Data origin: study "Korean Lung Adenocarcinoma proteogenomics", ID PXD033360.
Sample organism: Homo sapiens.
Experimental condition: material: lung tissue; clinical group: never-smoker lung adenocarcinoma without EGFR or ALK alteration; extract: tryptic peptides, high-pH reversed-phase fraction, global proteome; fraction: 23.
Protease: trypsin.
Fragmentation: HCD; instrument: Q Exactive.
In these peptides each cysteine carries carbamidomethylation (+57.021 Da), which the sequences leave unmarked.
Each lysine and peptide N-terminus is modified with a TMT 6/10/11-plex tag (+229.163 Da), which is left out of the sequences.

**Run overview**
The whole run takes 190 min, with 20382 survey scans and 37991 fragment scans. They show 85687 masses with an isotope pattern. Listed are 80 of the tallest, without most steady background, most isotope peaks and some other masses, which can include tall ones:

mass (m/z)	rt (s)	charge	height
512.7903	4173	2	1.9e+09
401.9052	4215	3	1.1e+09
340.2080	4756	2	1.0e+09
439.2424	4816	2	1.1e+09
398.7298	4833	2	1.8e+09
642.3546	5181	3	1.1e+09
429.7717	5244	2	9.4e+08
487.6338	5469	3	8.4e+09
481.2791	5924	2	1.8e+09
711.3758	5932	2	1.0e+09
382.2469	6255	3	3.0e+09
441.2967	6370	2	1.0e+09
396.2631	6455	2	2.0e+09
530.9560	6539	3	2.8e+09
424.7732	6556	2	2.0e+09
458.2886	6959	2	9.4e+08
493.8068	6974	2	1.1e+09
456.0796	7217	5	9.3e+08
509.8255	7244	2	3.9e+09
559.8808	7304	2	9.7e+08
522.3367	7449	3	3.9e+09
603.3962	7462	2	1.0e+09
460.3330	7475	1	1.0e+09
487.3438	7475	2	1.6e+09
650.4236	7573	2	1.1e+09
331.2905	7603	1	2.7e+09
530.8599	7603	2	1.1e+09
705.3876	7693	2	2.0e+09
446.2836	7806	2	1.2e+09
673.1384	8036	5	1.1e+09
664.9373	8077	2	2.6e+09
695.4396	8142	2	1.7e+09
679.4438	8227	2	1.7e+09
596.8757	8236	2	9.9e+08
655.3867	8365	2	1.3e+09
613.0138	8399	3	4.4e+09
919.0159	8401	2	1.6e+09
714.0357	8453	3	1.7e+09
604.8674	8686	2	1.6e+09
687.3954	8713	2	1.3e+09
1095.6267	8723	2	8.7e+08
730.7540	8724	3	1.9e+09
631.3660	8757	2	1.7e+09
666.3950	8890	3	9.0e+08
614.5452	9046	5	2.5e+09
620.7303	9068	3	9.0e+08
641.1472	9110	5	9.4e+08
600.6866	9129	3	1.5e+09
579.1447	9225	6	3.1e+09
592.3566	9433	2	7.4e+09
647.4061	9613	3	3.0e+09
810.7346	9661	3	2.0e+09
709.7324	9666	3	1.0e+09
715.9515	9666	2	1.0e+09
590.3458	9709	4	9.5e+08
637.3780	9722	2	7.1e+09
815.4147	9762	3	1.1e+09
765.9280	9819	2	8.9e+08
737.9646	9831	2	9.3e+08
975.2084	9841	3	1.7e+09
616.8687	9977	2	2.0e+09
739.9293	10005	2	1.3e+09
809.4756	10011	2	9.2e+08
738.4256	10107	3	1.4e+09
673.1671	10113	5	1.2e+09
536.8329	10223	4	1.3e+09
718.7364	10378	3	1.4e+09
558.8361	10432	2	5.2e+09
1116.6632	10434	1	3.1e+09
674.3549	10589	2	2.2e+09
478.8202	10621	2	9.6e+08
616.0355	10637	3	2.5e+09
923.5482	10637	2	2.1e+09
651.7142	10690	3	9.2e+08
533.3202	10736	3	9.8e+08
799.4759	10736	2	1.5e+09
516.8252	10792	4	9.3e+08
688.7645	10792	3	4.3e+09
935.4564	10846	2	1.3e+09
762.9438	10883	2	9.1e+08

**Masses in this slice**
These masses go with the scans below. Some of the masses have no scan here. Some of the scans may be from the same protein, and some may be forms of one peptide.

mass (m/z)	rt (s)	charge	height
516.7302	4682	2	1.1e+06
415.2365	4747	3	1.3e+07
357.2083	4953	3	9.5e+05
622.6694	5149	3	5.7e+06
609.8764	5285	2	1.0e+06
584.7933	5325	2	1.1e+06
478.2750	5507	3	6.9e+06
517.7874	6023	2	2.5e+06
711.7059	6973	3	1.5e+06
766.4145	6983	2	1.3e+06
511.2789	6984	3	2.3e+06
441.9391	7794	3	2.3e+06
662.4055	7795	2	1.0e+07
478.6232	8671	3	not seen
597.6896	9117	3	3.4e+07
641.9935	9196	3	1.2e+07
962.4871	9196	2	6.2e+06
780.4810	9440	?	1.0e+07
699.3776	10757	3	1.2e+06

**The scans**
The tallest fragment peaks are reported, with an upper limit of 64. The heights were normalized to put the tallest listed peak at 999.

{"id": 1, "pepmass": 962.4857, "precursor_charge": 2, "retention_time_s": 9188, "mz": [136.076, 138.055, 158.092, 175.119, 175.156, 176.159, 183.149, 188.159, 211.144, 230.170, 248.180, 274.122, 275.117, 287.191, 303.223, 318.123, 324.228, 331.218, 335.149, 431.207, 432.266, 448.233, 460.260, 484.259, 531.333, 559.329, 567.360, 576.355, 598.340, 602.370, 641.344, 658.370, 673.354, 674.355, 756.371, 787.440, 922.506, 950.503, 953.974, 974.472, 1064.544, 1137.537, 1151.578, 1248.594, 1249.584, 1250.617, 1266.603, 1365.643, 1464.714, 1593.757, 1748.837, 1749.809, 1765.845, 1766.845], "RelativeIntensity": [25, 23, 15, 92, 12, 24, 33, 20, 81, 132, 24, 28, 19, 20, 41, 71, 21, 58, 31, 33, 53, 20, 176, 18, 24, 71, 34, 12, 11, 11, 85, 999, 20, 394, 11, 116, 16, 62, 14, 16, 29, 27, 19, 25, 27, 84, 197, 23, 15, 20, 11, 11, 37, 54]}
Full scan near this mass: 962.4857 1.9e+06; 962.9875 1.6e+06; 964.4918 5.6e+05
Peak labels:
y1 +R 175.119
y2 +C 335.149
y3 +I 448.233
y5 +PL 658.370
y8 +NSD 974.472
y9 +Y 1137.537
y10 +I 1250.617
y11 +D 1365.643
y12 +V 1464.714
y13 +E 1593.757
b1 +T 331.218
b2 +E 460.260
b3 +V 559.329
b4 +D 674.355
b5 +I 787.440
b6 +Y 950.503
b7 +N 1064.544
b8 +S 1151.578
b9 +D 1266.603
y1-17 158.092
y2-17 318.123
y3-17 431.207
y5-17 641.344
y6-17 756.371
b9-18 1248.594
b9-17 1249.584
a1 303.223
a2 432.266
a3 531.333
a6 922.506
prec-17^2 953.974
internal PL-28 183.149
internal PL 211.144
internal IC 274.122
internal PLI 324.228
internal PLIC 484.259
immonium Y 136.076
intact tag 230.170
ID: TEVDIYNSDPLICR (99%)
Source protein: Monoglyceride lipase (MGLL, Q99685)

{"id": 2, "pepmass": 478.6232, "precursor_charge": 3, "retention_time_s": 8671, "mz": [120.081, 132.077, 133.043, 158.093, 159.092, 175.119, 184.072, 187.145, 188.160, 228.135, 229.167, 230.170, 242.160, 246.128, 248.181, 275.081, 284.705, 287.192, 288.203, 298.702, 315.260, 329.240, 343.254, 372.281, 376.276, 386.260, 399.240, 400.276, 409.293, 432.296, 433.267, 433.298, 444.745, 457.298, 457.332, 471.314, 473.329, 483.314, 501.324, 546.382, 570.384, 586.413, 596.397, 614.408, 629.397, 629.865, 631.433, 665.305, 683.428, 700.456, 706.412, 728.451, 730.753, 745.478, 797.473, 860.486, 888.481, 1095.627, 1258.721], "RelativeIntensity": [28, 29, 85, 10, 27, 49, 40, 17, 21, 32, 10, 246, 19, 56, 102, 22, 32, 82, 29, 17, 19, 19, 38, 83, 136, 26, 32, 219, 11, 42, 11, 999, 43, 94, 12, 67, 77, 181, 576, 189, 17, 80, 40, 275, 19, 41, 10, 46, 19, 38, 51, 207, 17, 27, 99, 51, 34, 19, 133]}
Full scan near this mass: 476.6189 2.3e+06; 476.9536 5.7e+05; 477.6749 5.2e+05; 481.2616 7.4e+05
Peak labels:
y1 +K 376.276
y2 +G 433.298
y3 +L 546.382
y4 +C 706.412
b1 +G 287.192
b2 +L 400.276
b3 +T 501.324
b4 +L 614.408
b5 +N 728.451
b6 +C 888.481
b3-18 483.314
b4-18 596.397
a2 372.281
a3 473.329
a4 586.413
a5 700.456
a6 860.486
internal LN 228.135
internal NC 275.081
immonium C(cam) 133.043
intact tag 230.170
ID: GLTLNCLGK (99%)
Source protein: N-alpha-acetyltransferase 15, NatA auxiliary subunit (NAA15, Q9BXJ9) (or a close relative)

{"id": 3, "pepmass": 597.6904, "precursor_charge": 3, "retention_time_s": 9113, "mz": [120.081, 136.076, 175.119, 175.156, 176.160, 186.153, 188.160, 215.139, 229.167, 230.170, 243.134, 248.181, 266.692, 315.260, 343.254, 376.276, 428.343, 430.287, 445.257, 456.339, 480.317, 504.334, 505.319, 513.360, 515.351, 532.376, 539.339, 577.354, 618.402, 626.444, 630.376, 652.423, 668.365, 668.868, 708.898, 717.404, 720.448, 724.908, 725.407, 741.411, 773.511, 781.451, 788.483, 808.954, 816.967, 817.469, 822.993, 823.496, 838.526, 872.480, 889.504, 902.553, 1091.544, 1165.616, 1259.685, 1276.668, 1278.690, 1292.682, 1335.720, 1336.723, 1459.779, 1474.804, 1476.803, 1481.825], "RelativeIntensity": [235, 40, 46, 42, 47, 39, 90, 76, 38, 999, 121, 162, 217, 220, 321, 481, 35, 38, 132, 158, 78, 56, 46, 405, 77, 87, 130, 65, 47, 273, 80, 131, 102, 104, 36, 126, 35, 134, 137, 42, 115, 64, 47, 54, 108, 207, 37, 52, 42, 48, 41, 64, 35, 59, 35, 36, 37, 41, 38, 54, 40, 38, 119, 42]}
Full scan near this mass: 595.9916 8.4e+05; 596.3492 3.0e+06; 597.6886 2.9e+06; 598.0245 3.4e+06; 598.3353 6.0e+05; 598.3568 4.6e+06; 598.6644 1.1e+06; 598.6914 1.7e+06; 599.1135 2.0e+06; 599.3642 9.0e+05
Peak labels:
y1 +K 376.276
y2 +R 532.376
y2^2 266.692
y5 +NQD 889.504
y5^2 445.257
y7 +FE 1165.616
y8 +I 1278.690
y9 +G 1335.720
y9^2 668.365
y10^2 +L 724.908
b1 +L 343.254
b2 +L 456.339
b3 +G 513.360
b4 +I 626.444
b5 +F 773.511
b6 +E 902.553
b9 +NQD 1259.685
y2-17 515.351
y3-17 630.376
y5-17 872.480
a1 315.260
a2 428.343
immonium F 120.081
intact tag 230.170
y9^2 13C 668.868
y10^2 13C 725.407
y9 13C 1336.723
ID: LLGIFENQDRK (99%)
Source protein: Diphosphoinositol polyphosphate phosphohydrolase 2 (NUDT4, Q9NZJ9)

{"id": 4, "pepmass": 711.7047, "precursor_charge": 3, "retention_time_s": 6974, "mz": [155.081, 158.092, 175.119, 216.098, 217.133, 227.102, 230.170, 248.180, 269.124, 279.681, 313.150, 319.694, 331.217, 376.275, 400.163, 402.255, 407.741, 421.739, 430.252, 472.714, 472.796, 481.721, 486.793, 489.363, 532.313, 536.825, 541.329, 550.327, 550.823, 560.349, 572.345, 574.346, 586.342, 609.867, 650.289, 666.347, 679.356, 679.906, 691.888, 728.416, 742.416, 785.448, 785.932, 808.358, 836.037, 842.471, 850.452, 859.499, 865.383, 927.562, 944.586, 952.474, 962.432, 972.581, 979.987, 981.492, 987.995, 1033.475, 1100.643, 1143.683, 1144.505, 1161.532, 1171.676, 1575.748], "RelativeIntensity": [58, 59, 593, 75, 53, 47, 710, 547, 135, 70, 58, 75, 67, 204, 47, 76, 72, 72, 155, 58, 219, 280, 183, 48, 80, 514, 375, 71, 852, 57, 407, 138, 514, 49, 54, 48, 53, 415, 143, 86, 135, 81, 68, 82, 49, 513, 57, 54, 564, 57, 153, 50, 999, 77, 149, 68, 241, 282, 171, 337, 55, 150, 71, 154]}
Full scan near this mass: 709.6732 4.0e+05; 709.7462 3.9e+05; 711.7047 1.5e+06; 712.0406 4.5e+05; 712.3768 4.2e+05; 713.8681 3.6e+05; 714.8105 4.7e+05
Peak labels:
y1 +R 175.119
y5 650.289
y7 +GT 808.358
y8 +G 865.383
y9 +P 962.432
y9^2 481.721
y10 +A 1033.475
y11 +Q 1161.532
y15 1575.748
b1 +T 331.217
b2 +A 402.255
b3^2 +R 279.681
b6 +PFG 859.499
b6^2 430.252
b7 +I 972.581
b7^2 486.793
b8 +Q 1100.643
b8^2 550.823
b9 +A 1171.676
b9^2 586.342
b12^2 +PGG 691.888
b13^2 +T 742.416
b14^2 +S 785.932
b17^2 +QME 979.987
y1-17 158.092
y9-18^2 472.714
y11-17 1144.505
b3-17 541.329
b4-17^2 319.694
b5-17 785.448
b6-17 842.471
b6-17^2 421.739
a7 944.586
a9 1143.683
internal PG 155.081
internal SQ 216.098
internal PGGT 313.150
intact tag 230.170
ID: TARPFGIQAPGGTSQMER (99%)
Source protein: Synaptopodin (SYNPO, Q8N3V7)

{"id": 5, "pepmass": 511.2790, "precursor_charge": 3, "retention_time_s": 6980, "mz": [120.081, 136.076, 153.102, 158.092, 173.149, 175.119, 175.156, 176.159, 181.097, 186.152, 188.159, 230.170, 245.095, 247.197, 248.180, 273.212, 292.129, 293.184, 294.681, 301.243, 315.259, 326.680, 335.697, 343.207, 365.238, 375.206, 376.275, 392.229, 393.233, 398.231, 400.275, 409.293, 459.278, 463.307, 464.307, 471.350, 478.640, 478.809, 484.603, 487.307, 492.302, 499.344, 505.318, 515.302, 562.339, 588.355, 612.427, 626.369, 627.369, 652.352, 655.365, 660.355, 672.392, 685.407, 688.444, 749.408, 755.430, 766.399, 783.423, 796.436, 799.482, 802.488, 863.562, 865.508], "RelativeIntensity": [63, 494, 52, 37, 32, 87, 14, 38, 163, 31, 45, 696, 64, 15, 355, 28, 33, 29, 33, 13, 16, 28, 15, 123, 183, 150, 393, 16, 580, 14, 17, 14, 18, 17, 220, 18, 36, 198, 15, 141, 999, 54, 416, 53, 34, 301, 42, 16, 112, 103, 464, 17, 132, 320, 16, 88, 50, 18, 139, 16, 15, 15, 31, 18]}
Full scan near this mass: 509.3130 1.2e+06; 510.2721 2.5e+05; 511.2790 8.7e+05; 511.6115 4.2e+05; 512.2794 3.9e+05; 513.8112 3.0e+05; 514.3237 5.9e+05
Peak labels:
y1 +K 376.275
y2 +E 505.318
y3 +M[Oxidation] 652.352
y3^2 326.680
y4 +P 749.408
y4^2 375.206
b1 +Y 393.233
b2 +V 492.302
b3 +Y 655.365
b4 +Q 783.423
y2-18 487.307
y3-64 588.355
y3-64^2 294.681
y4-64 685.407
y4-64^2 343.207
b4-17 766.399
a1 365.238
a2 464.307
a3 627.369
a4 755.430
internal PM[Oxidation] 245.095
internal YQ 292.129
immonium Y 136.076
intact tag 230.170
ID: YVYQPM[Oxidation]EK (99%)
Source protein: Coatomer subunit delta (ARCN1, P48444)

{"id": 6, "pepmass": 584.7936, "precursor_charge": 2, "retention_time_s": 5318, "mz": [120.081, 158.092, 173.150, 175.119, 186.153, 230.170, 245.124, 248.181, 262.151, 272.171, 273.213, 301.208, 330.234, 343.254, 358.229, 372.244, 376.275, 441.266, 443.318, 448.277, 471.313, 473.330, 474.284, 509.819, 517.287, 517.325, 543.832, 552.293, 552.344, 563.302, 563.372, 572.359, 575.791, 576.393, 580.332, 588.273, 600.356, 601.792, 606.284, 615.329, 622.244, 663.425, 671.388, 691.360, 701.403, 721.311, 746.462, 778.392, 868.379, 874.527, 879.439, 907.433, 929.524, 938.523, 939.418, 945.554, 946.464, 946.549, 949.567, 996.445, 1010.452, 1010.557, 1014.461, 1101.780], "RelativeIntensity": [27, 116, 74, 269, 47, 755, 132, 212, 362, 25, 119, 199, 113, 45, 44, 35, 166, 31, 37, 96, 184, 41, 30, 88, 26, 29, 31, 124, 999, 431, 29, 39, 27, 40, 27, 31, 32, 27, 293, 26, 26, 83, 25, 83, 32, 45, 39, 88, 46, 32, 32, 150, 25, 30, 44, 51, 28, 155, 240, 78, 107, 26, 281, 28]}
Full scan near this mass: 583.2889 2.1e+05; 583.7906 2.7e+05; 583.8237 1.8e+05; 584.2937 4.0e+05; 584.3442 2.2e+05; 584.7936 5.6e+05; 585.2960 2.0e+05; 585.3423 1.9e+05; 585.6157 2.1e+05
Peak labels:
y1 +R 175.119
y2 +S 262.151
y5 +QSE 606.284
y6 +D 721.311
y7 +F 868.379
b1 +A 301.208
b2 +F 448.277
b3 +D 563.302
b4 +Q 691.360
b5 +S 778.392
b6 +E 907.433
y1-17 158.092
y2-17 245.124
y5-18 588.273
a1 273.213
a6 879.439
prec-18^2 575.791
immonium F 120.081
intact tag 230.170
ID: AFDQSESR (99%)
Source protein: Pleiotropic regulator 1 (PLRG1, O43660)

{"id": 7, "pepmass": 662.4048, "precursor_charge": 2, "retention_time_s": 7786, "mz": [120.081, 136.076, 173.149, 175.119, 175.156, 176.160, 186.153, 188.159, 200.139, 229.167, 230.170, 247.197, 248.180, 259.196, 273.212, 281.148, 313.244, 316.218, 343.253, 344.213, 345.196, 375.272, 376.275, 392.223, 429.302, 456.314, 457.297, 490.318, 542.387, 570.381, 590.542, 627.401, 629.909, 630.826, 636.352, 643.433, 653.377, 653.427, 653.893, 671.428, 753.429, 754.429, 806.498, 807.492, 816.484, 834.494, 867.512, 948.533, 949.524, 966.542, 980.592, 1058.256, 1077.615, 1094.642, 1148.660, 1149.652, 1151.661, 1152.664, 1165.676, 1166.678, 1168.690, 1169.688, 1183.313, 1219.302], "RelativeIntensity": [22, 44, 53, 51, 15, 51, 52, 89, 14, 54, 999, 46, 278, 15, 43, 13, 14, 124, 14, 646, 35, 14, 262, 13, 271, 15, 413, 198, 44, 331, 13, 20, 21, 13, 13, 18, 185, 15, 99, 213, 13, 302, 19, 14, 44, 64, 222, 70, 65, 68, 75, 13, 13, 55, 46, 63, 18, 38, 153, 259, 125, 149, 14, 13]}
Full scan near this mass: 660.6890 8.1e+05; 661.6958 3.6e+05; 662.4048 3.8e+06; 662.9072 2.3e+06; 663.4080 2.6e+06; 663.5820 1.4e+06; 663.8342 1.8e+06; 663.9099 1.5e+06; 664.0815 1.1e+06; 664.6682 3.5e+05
Peak labels:
y1 +K 376.275
y2 +N 490.318
y3 +Y 653.377
y4 +T 754.429
y5 +L 867.512
y6 +I 980.592
b1 +N 344.213
b2 +I 457.297
b3 +L 570.381
b4 +T 671.428
b5 +Y 834.494
b6 +N 948.533
y3-17 636.352
b5-18 816.484
a1 316.218
a2 429.302
a3 542.387
a4 643.433
a5 806.498
prec-17^2 653.893
immonium Y 136.076
intact tag 230.170
ID: NILTYNK (99%)
Source protein: Axin interactor, dorsalization-associated protein (AIDA, Q96BJ3)

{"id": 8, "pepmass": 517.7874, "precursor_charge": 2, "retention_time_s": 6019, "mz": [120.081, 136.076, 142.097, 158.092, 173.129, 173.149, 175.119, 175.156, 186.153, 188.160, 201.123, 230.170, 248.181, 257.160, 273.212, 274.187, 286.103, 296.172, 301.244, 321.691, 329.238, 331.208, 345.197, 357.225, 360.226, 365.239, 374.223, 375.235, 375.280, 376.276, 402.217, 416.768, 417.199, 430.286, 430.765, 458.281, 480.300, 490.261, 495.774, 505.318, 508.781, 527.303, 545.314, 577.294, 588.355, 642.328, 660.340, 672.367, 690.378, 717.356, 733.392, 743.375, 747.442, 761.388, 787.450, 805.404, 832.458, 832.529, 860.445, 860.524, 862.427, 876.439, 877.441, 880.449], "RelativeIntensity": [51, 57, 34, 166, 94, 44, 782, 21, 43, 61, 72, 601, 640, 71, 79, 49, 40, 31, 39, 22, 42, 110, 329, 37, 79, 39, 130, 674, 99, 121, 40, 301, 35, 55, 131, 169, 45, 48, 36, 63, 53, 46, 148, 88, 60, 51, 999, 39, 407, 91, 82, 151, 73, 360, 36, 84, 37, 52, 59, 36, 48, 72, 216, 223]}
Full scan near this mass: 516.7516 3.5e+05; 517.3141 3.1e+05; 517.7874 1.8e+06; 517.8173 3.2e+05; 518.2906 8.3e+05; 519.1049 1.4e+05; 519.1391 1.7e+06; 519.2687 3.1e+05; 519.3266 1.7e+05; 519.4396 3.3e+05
Peak labels:
y1 +R 175.119
y2 +V 274.187
y3 +T 375.235
y4 +D 490.261
y5 +S 577.294
y6 +L 690.378
b1 +D 345.197
b2 +L 458.281
b3 +S 545.314
b4 +D 660.340
b5 +T 761.388
y1-17 158.092
y2-17 257.160
y3-18 357.225
y6-18 672.367
b3-18 527.303
b4-18 642.328
b5-18 743.375
a2 430.286
a5 733.392
prec-18^2 508.781
internal LS-28 173.129
internal LS 201.123
internal LSDT 417.199
intact tag 230.170
ID: DLSDTVR (99%)
Source protein: N-alpha-acetyltransferase 15, NatA auxiliary subunit (NAA15, Q9BXJ9) (or a close relative)

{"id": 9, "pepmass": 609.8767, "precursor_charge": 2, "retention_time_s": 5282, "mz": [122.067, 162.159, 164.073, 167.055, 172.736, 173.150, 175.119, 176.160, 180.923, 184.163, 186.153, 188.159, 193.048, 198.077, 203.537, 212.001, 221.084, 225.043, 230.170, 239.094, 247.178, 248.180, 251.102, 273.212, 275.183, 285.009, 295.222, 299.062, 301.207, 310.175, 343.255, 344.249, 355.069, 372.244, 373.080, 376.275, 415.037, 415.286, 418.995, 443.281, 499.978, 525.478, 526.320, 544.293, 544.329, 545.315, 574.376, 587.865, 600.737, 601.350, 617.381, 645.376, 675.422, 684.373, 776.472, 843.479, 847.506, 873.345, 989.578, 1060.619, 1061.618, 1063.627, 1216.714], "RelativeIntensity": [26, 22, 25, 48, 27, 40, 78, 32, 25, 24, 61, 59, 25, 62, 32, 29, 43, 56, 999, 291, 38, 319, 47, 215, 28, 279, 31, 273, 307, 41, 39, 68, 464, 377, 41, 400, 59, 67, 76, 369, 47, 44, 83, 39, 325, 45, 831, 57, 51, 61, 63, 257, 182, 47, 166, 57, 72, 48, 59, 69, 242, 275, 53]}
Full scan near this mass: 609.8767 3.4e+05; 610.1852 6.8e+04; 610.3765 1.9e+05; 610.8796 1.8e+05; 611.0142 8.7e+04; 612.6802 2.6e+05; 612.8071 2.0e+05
Peak labels:
y1 +K 376.275
y3 +PT 574.376
y4 +T 675.422
y5 +T 776.472
y6 +A 847.506
b1 +A 301.207
b2 +A 372.244
b3 +A 443.281
b4 +T 544.329
b5 +T 645.376
b7 +PT 843.479
b4-18 526.320
a1 273.212
a2 344.249
a3 415.286
a5 617.381
intact tag 230.170
ID: AAATTPTK (99%)
Source protein: Synaptopodin (SYNPO, Q8N3V7)

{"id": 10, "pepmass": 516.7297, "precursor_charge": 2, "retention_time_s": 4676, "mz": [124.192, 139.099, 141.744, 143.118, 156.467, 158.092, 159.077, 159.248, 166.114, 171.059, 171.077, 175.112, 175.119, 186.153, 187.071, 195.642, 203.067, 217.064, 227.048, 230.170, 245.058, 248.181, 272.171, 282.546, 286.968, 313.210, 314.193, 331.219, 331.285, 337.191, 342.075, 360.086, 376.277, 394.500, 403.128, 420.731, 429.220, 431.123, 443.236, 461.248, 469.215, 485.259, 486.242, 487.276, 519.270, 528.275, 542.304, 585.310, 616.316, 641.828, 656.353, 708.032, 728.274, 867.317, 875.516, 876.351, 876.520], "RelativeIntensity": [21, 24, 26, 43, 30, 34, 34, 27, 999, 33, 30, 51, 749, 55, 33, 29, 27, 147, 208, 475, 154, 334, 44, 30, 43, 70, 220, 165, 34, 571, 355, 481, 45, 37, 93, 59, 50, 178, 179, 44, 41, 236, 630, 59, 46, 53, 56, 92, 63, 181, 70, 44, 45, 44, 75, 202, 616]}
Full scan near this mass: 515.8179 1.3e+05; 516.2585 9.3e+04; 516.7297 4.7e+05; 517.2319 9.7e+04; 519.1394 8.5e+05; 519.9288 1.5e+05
Peak labels: none
ID: no confident match

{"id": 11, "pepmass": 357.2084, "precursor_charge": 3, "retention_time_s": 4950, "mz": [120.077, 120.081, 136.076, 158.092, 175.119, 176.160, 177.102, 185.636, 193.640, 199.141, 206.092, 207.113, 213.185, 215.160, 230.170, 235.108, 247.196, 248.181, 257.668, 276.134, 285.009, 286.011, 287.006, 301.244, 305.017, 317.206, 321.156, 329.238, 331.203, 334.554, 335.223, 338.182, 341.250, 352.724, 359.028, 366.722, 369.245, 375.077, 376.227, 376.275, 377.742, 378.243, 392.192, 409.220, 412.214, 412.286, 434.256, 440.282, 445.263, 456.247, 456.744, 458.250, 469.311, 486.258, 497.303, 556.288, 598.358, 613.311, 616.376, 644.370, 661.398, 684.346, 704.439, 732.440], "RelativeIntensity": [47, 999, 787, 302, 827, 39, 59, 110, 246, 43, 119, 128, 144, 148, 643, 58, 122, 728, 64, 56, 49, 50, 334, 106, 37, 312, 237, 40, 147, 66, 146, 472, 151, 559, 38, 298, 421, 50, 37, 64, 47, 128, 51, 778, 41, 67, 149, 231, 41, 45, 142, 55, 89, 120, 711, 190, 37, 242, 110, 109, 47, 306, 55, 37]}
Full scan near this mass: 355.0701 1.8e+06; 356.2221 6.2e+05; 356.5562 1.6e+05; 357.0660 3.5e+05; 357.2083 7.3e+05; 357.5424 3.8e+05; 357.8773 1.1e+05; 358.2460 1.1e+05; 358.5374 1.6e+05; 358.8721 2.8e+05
Peak labels:
y1 +R 175.119
y2 +Y 338.182
y3 +A 409.220
y4 +F 556.288
y5 +G 613.311
y6 +A 684.346
b1^2 +R 193.640
b3^2 +AG 257.668
b4 +F 661.398
b4^2 331.203
b5 +A 732.440
b5^2 366.722
y1-17 158.092
y2-17 321.156
y3-17 392.192
b2-17 440.282
b3-17 497.303
b4-17 644.370
a5 704.439
internal AY-28 207.113
internal AY 235.108
internal AGF 276.134
immonium F 120.081
immonium Y 136.076
intact tag 230.170
ID: RAGFAYR (99%)
Source protein: Unconventional myosin-Ic (MYO1C, O00159) (or a close relative)

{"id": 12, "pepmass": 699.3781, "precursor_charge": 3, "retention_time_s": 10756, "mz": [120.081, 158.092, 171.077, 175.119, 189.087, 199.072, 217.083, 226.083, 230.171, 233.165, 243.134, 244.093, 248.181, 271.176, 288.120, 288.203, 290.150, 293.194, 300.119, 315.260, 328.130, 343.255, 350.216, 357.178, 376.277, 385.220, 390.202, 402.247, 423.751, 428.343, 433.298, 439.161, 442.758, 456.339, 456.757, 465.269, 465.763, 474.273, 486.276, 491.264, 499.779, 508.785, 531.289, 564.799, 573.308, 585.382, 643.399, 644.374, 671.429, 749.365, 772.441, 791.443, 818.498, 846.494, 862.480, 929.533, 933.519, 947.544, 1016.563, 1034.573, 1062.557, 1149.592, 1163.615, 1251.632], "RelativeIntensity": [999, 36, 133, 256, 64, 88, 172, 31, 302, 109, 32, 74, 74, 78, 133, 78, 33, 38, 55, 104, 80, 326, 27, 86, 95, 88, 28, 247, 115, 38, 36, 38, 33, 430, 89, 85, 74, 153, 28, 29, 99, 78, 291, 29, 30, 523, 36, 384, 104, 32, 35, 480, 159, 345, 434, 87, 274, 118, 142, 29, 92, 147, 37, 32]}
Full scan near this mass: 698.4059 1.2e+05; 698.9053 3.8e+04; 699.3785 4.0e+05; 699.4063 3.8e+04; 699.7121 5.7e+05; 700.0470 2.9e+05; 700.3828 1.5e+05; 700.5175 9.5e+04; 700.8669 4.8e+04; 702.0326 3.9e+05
Peak labels:
y1 +R 175.119
y2 +L 288.203
y3 +N 402.247
y4 +E 531.289
y5 +I 644.374
y6 +F 791.443
y7 +A 862.480
y8 +A 933.519
y9 +E 1062.557
y10 +S 1149.592
b1 +L 343.255
b2 +L 456.339
b3 +E 585.382
b5 +NF 846.494
b6 +T 947.544
b7 +S 1034.573
b8 +E 1163.615
y1-17 158.092
y2-17 271.176
y3-17 385.220
b6-18 929.533
b7-18 1016.563
a1 315.260
a2 428.343
a5 818.498
internal TS-18 171.077
internal TS 189.087
internal SE-18 199.072
internal SE 217.083
internal EN-18 226.083
internal LE 243.134
internal EN 244.093
internal SEA 288.120
internal AAF 290.150
internal LEN 357.178
internal FIE 390.202
immonium F 120.081
intact tag 230.171
ID: LLENFTSEAAFIENLR (99%)
Source protein: Unconventional myosin-Ic (MYO1C, O00159)

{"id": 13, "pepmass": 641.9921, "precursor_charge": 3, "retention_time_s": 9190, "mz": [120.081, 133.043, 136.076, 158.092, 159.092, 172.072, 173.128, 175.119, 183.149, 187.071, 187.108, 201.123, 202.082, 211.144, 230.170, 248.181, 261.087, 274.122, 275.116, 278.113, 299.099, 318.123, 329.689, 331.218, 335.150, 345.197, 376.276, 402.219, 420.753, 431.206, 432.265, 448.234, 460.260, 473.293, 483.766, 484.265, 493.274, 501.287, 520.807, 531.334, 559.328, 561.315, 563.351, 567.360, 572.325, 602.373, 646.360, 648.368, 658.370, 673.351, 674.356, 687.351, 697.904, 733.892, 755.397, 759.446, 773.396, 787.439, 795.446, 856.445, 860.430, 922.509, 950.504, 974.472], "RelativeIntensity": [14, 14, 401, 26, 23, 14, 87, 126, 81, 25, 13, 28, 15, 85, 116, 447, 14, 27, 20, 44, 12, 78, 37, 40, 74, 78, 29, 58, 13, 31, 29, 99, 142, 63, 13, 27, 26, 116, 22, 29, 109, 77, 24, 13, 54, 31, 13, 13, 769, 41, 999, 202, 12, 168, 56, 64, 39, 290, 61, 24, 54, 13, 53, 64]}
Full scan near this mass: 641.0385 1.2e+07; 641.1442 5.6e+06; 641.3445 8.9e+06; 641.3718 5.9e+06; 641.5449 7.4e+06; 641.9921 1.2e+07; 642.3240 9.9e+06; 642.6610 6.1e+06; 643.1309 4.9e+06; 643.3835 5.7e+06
The same neutral mass as scan 1, in a different charge state and at about the same time. Shared peaks include that scan's b4, b5, b6, y1, y2, y3, y5 and y8.
Peak labels:
y1 +R 175.119
y2 +C 335.150
y3 +I 448.234
y4 +L 561.315
y5 +P 658.370
y5^2 329.689
y6 +D 773.396
y7 +S 860.430
y8 +N 974.472
b1 +T 331.218
b2 +E 460.260
b3 +V 559.328
b4 +D 674.356
b5 +I 787.439
b6 +Y 950.504
y1-17 158.092
y2-17 318.123
y3-17 431.206
a2 432.265
a3 531.334
a4 646.360
a5 759.446
a6 922.509
internal PL-28 183.149
internal NS 202.082
internal PL 211.144
internal IC 274.122
internal YN 278.113
immonium C(cam) 133.043
immonium Y 136.076
intact tag 230.170
ID: TEVDIYNSDPLICR (99%)
Source protein: Monoglyceride lipase (MGLL, Q99685)

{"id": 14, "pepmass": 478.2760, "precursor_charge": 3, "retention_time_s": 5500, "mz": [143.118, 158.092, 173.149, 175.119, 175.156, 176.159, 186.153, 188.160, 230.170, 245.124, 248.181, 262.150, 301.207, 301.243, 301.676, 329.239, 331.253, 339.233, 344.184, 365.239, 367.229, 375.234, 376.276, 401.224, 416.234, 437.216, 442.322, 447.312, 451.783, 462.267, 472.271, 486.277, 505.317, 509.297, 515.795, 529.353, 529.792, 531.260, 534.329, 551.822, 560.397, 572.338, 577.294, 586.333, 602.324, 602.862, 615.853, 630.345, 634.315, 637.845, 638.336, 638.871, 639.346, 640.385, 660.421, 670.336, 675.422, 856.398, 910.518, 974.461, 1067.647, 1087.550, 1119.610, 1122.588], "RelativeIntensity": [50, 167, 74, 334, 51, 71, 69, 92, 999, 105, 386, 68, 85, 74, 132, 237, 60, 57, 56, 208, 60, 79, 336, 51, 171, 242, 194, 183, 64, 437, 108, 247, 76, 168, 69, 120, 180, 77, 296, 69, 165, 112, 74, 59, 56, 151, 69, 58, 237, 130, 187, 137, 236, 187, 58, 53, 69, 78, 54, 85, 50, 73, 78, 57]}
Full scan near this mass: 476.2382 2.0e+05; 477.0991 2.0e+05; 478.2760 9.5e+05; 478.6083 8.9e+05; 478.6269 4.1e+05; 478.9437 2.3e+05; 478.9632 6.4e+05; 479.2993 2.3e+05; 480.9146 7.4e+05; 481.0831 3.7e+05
Peak labels:
y1 +R 175.119
y2 +S 262.150
y3 +L 375.234
y4 +S 462.267
y5 +D 577.294
y6 +G 634.315
b1 +V 329.239
b2 +L 442.322
b3 +S 529.353
b7^2 486.277
b8^2 +S 529.792
b9^2 +L 586.333
y1-17 158.092
y2-17 245.124
y9-17 974.461
y10-17 1087.550
a1 301.243
prec-18^3 472.271
intact tag 230.170
ID: VLSNRGDSLSR (99%)
Source protein: Cdc42-interacting protein 4 (TRIP10, Q15642)

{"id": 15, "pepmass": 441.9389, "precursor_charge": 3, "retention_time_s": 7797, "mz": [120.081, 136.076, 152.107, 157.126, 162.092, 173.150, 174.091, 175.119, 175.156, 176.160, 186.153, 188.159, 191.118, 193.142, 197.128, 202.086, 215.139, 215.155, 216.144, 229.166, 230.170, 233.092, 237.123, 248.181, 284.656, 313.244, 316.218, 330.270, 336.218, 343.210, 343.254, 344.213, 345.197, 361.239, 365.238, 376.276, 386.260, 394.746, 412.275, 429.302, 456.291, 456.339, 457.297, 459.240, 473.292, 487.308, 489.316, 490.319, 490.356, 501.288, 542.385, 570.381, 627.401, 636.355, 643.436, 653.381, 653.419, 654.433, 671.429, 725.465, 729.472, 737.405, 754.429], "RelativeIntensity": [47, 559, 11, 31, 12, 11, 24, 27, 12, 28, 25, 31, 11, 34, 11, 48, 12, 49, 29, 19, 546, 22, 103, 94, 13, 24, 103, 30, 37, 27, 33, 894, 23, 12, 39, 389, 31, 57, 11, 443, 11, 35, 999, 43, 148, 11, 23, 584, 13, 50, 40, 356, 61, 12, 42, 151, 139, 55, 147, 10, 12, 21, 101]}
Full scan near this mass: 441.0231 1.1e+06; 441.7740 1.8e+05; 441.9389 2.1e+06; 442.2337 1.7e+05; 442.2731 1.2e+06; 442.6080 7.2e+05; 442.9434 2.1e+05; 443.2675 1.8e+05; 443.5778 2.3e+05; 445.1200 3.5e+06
The same neutral mass as scan 7, at another charge and at about the same time. The peaks in common include that scan's b1, b2, b3, b4, y1, y2, y3 and y4.
Peak labels:
y1 +K 376.276
y2 +N 490.319
y3 +Y 653.381
y4 +T 754.429
b1 +N 344.213
b2 +I 457.297
b3 +L 570.381
b4 +T 671.429
y2-17 473.292
y3-17 636.355
y4-17 737.405
b4-18 653.419
a1 316.218
a2 429.302
a3 542.385
a4 643.436
internal LT-18 197.128
internal LT 215.139
immonium Y 136.076
intact tag 230.170
ID: NILTYNK (99%)
Source protein: Axin interactor, dorsalization-associated protein (AIDA, Q96BJ3)

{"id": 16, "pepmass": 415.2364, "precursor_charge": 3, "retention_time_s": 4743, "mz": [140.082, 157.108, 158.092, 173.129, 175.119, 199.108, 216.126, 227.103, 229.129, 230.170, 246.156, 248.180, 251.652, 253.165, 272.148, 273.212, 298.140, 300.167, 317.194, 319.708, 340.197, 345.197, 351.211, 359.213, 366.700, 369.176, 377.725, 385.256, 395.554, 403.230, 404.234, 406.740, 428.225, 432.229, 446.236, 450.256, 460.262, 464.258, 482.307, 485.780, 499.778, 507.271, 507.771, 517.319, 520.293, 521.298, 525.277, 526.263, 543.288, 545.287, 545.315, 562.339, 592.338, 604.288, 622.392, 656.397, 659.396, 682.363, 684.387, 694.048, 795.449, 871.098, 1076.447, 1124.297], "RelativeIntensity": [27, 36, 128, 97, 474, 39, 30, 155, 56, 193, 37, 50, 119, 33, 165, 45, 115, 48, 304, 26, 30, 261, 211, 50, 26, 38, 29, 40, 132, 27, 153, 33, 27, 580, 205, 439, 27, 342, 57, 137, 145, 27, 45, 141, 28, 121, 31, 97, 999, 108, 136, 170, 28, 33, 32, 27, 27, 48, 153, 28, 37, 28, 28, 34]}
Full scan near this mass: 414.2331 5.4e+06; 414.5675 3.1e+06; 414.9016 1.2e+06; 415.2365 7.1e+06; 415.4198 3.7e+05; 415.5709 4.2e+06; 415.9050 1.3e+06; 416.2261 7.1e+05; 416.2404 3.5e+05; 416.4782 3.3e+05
Peak labels:
y1 +R 175.119
y2 +A 246.156
y3 +A 317.194
y4 +E 446.236
y5 +P 543.288
y5^2 272.148
y7^2 +LR 406.740
y8^2 +S 450.256
b1 +D 345.197
b2 +S 432.229
b3 +L 545.315
b4^2 +R 351.211
b6^2 +PE 464.258
b7^2 +A 499.778
y1-18 157.108
y1-17 158.092
y2-17 229.129
y3-17 300.167
y4-18 428.225
y5-18 525.277
y5-17 526.263
y6-17 682.363
y7-17 795.449
b4-17 684.387
a2 404.234
a3 517.319
internal PE-28 199.108
internal PE 227.103
internal PEA 298.140
internal PEAA 369.176
intact tag 230.170
ID: DSLRPEAAR (99%)
Source protein: Thimet oligopeptidase (THOP1, P52888)

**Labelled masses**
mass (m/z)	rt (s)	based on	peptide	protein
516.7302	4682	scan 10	unlabelled	-
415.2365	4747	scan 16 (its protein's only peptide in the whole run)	DSLRPEAAR	THOP1 (rests on one peptide)
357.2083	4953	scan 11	RAGFAYR	MYO1C (or a close relative)
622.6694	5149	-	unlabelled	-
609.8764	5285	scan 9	AAATTPTK	SYNPO
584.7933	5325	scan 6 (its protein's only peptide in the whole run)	AFDQSESR	PLRG1 (rests on one peptide)
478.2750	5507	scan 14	VLSNRGDSLSR	TRIP10
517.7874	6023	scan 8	DLSDTVR	NAA15 (or a close relative)
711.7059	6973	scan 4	TARPFGIQAPGGTSQMER	SYNPO
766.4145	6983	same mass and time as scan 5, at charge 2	YVYQPM[Oxidation]EK	ARCN1
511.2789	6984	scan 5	YVYQPM[Oxidation]EK	ARCN1
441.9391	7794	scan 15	NILTYNK	AIDA
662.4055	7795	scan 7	NILTYNK	AIDA
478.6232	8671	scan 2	GLTLNCLGK	NAA15 (or a close relative)
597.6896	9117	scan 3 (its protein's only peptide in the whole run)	LLGIFENQDRK	NUDT4 (rests on one peptide)
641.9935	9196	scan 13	TEVDIYNSDPLICR	MGLL
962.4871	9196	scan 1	TEVDIYNSDPLICR	MGLL
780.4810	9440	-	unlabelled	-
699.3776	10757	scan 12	LLENFTSEAAFIENLR	MYO1C

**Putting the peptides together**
- Scans 2 and 8: 2 peptides of N-alpha-acetyltransferase 15, NatA auxiliary subunit (NAA15, Q9BXJ9). These scans cover residues 53-61 and 725-731 of its 866 residues. Each could also come from a close relative.
- Scans 4 and 9: 2 peptides of Synaptopodin (SYNPO, Q8N3V7). These scans cover residues 457-464 and 483-500 of its 929 residues.
- Scans 11 and 12: 2 peptides of Unconventional myosin-Ic (MYO1C, O00159). These scans cover residues 53-68 and 659-665 of its 1063 residues. 1 of the peptides could also come from a close relative.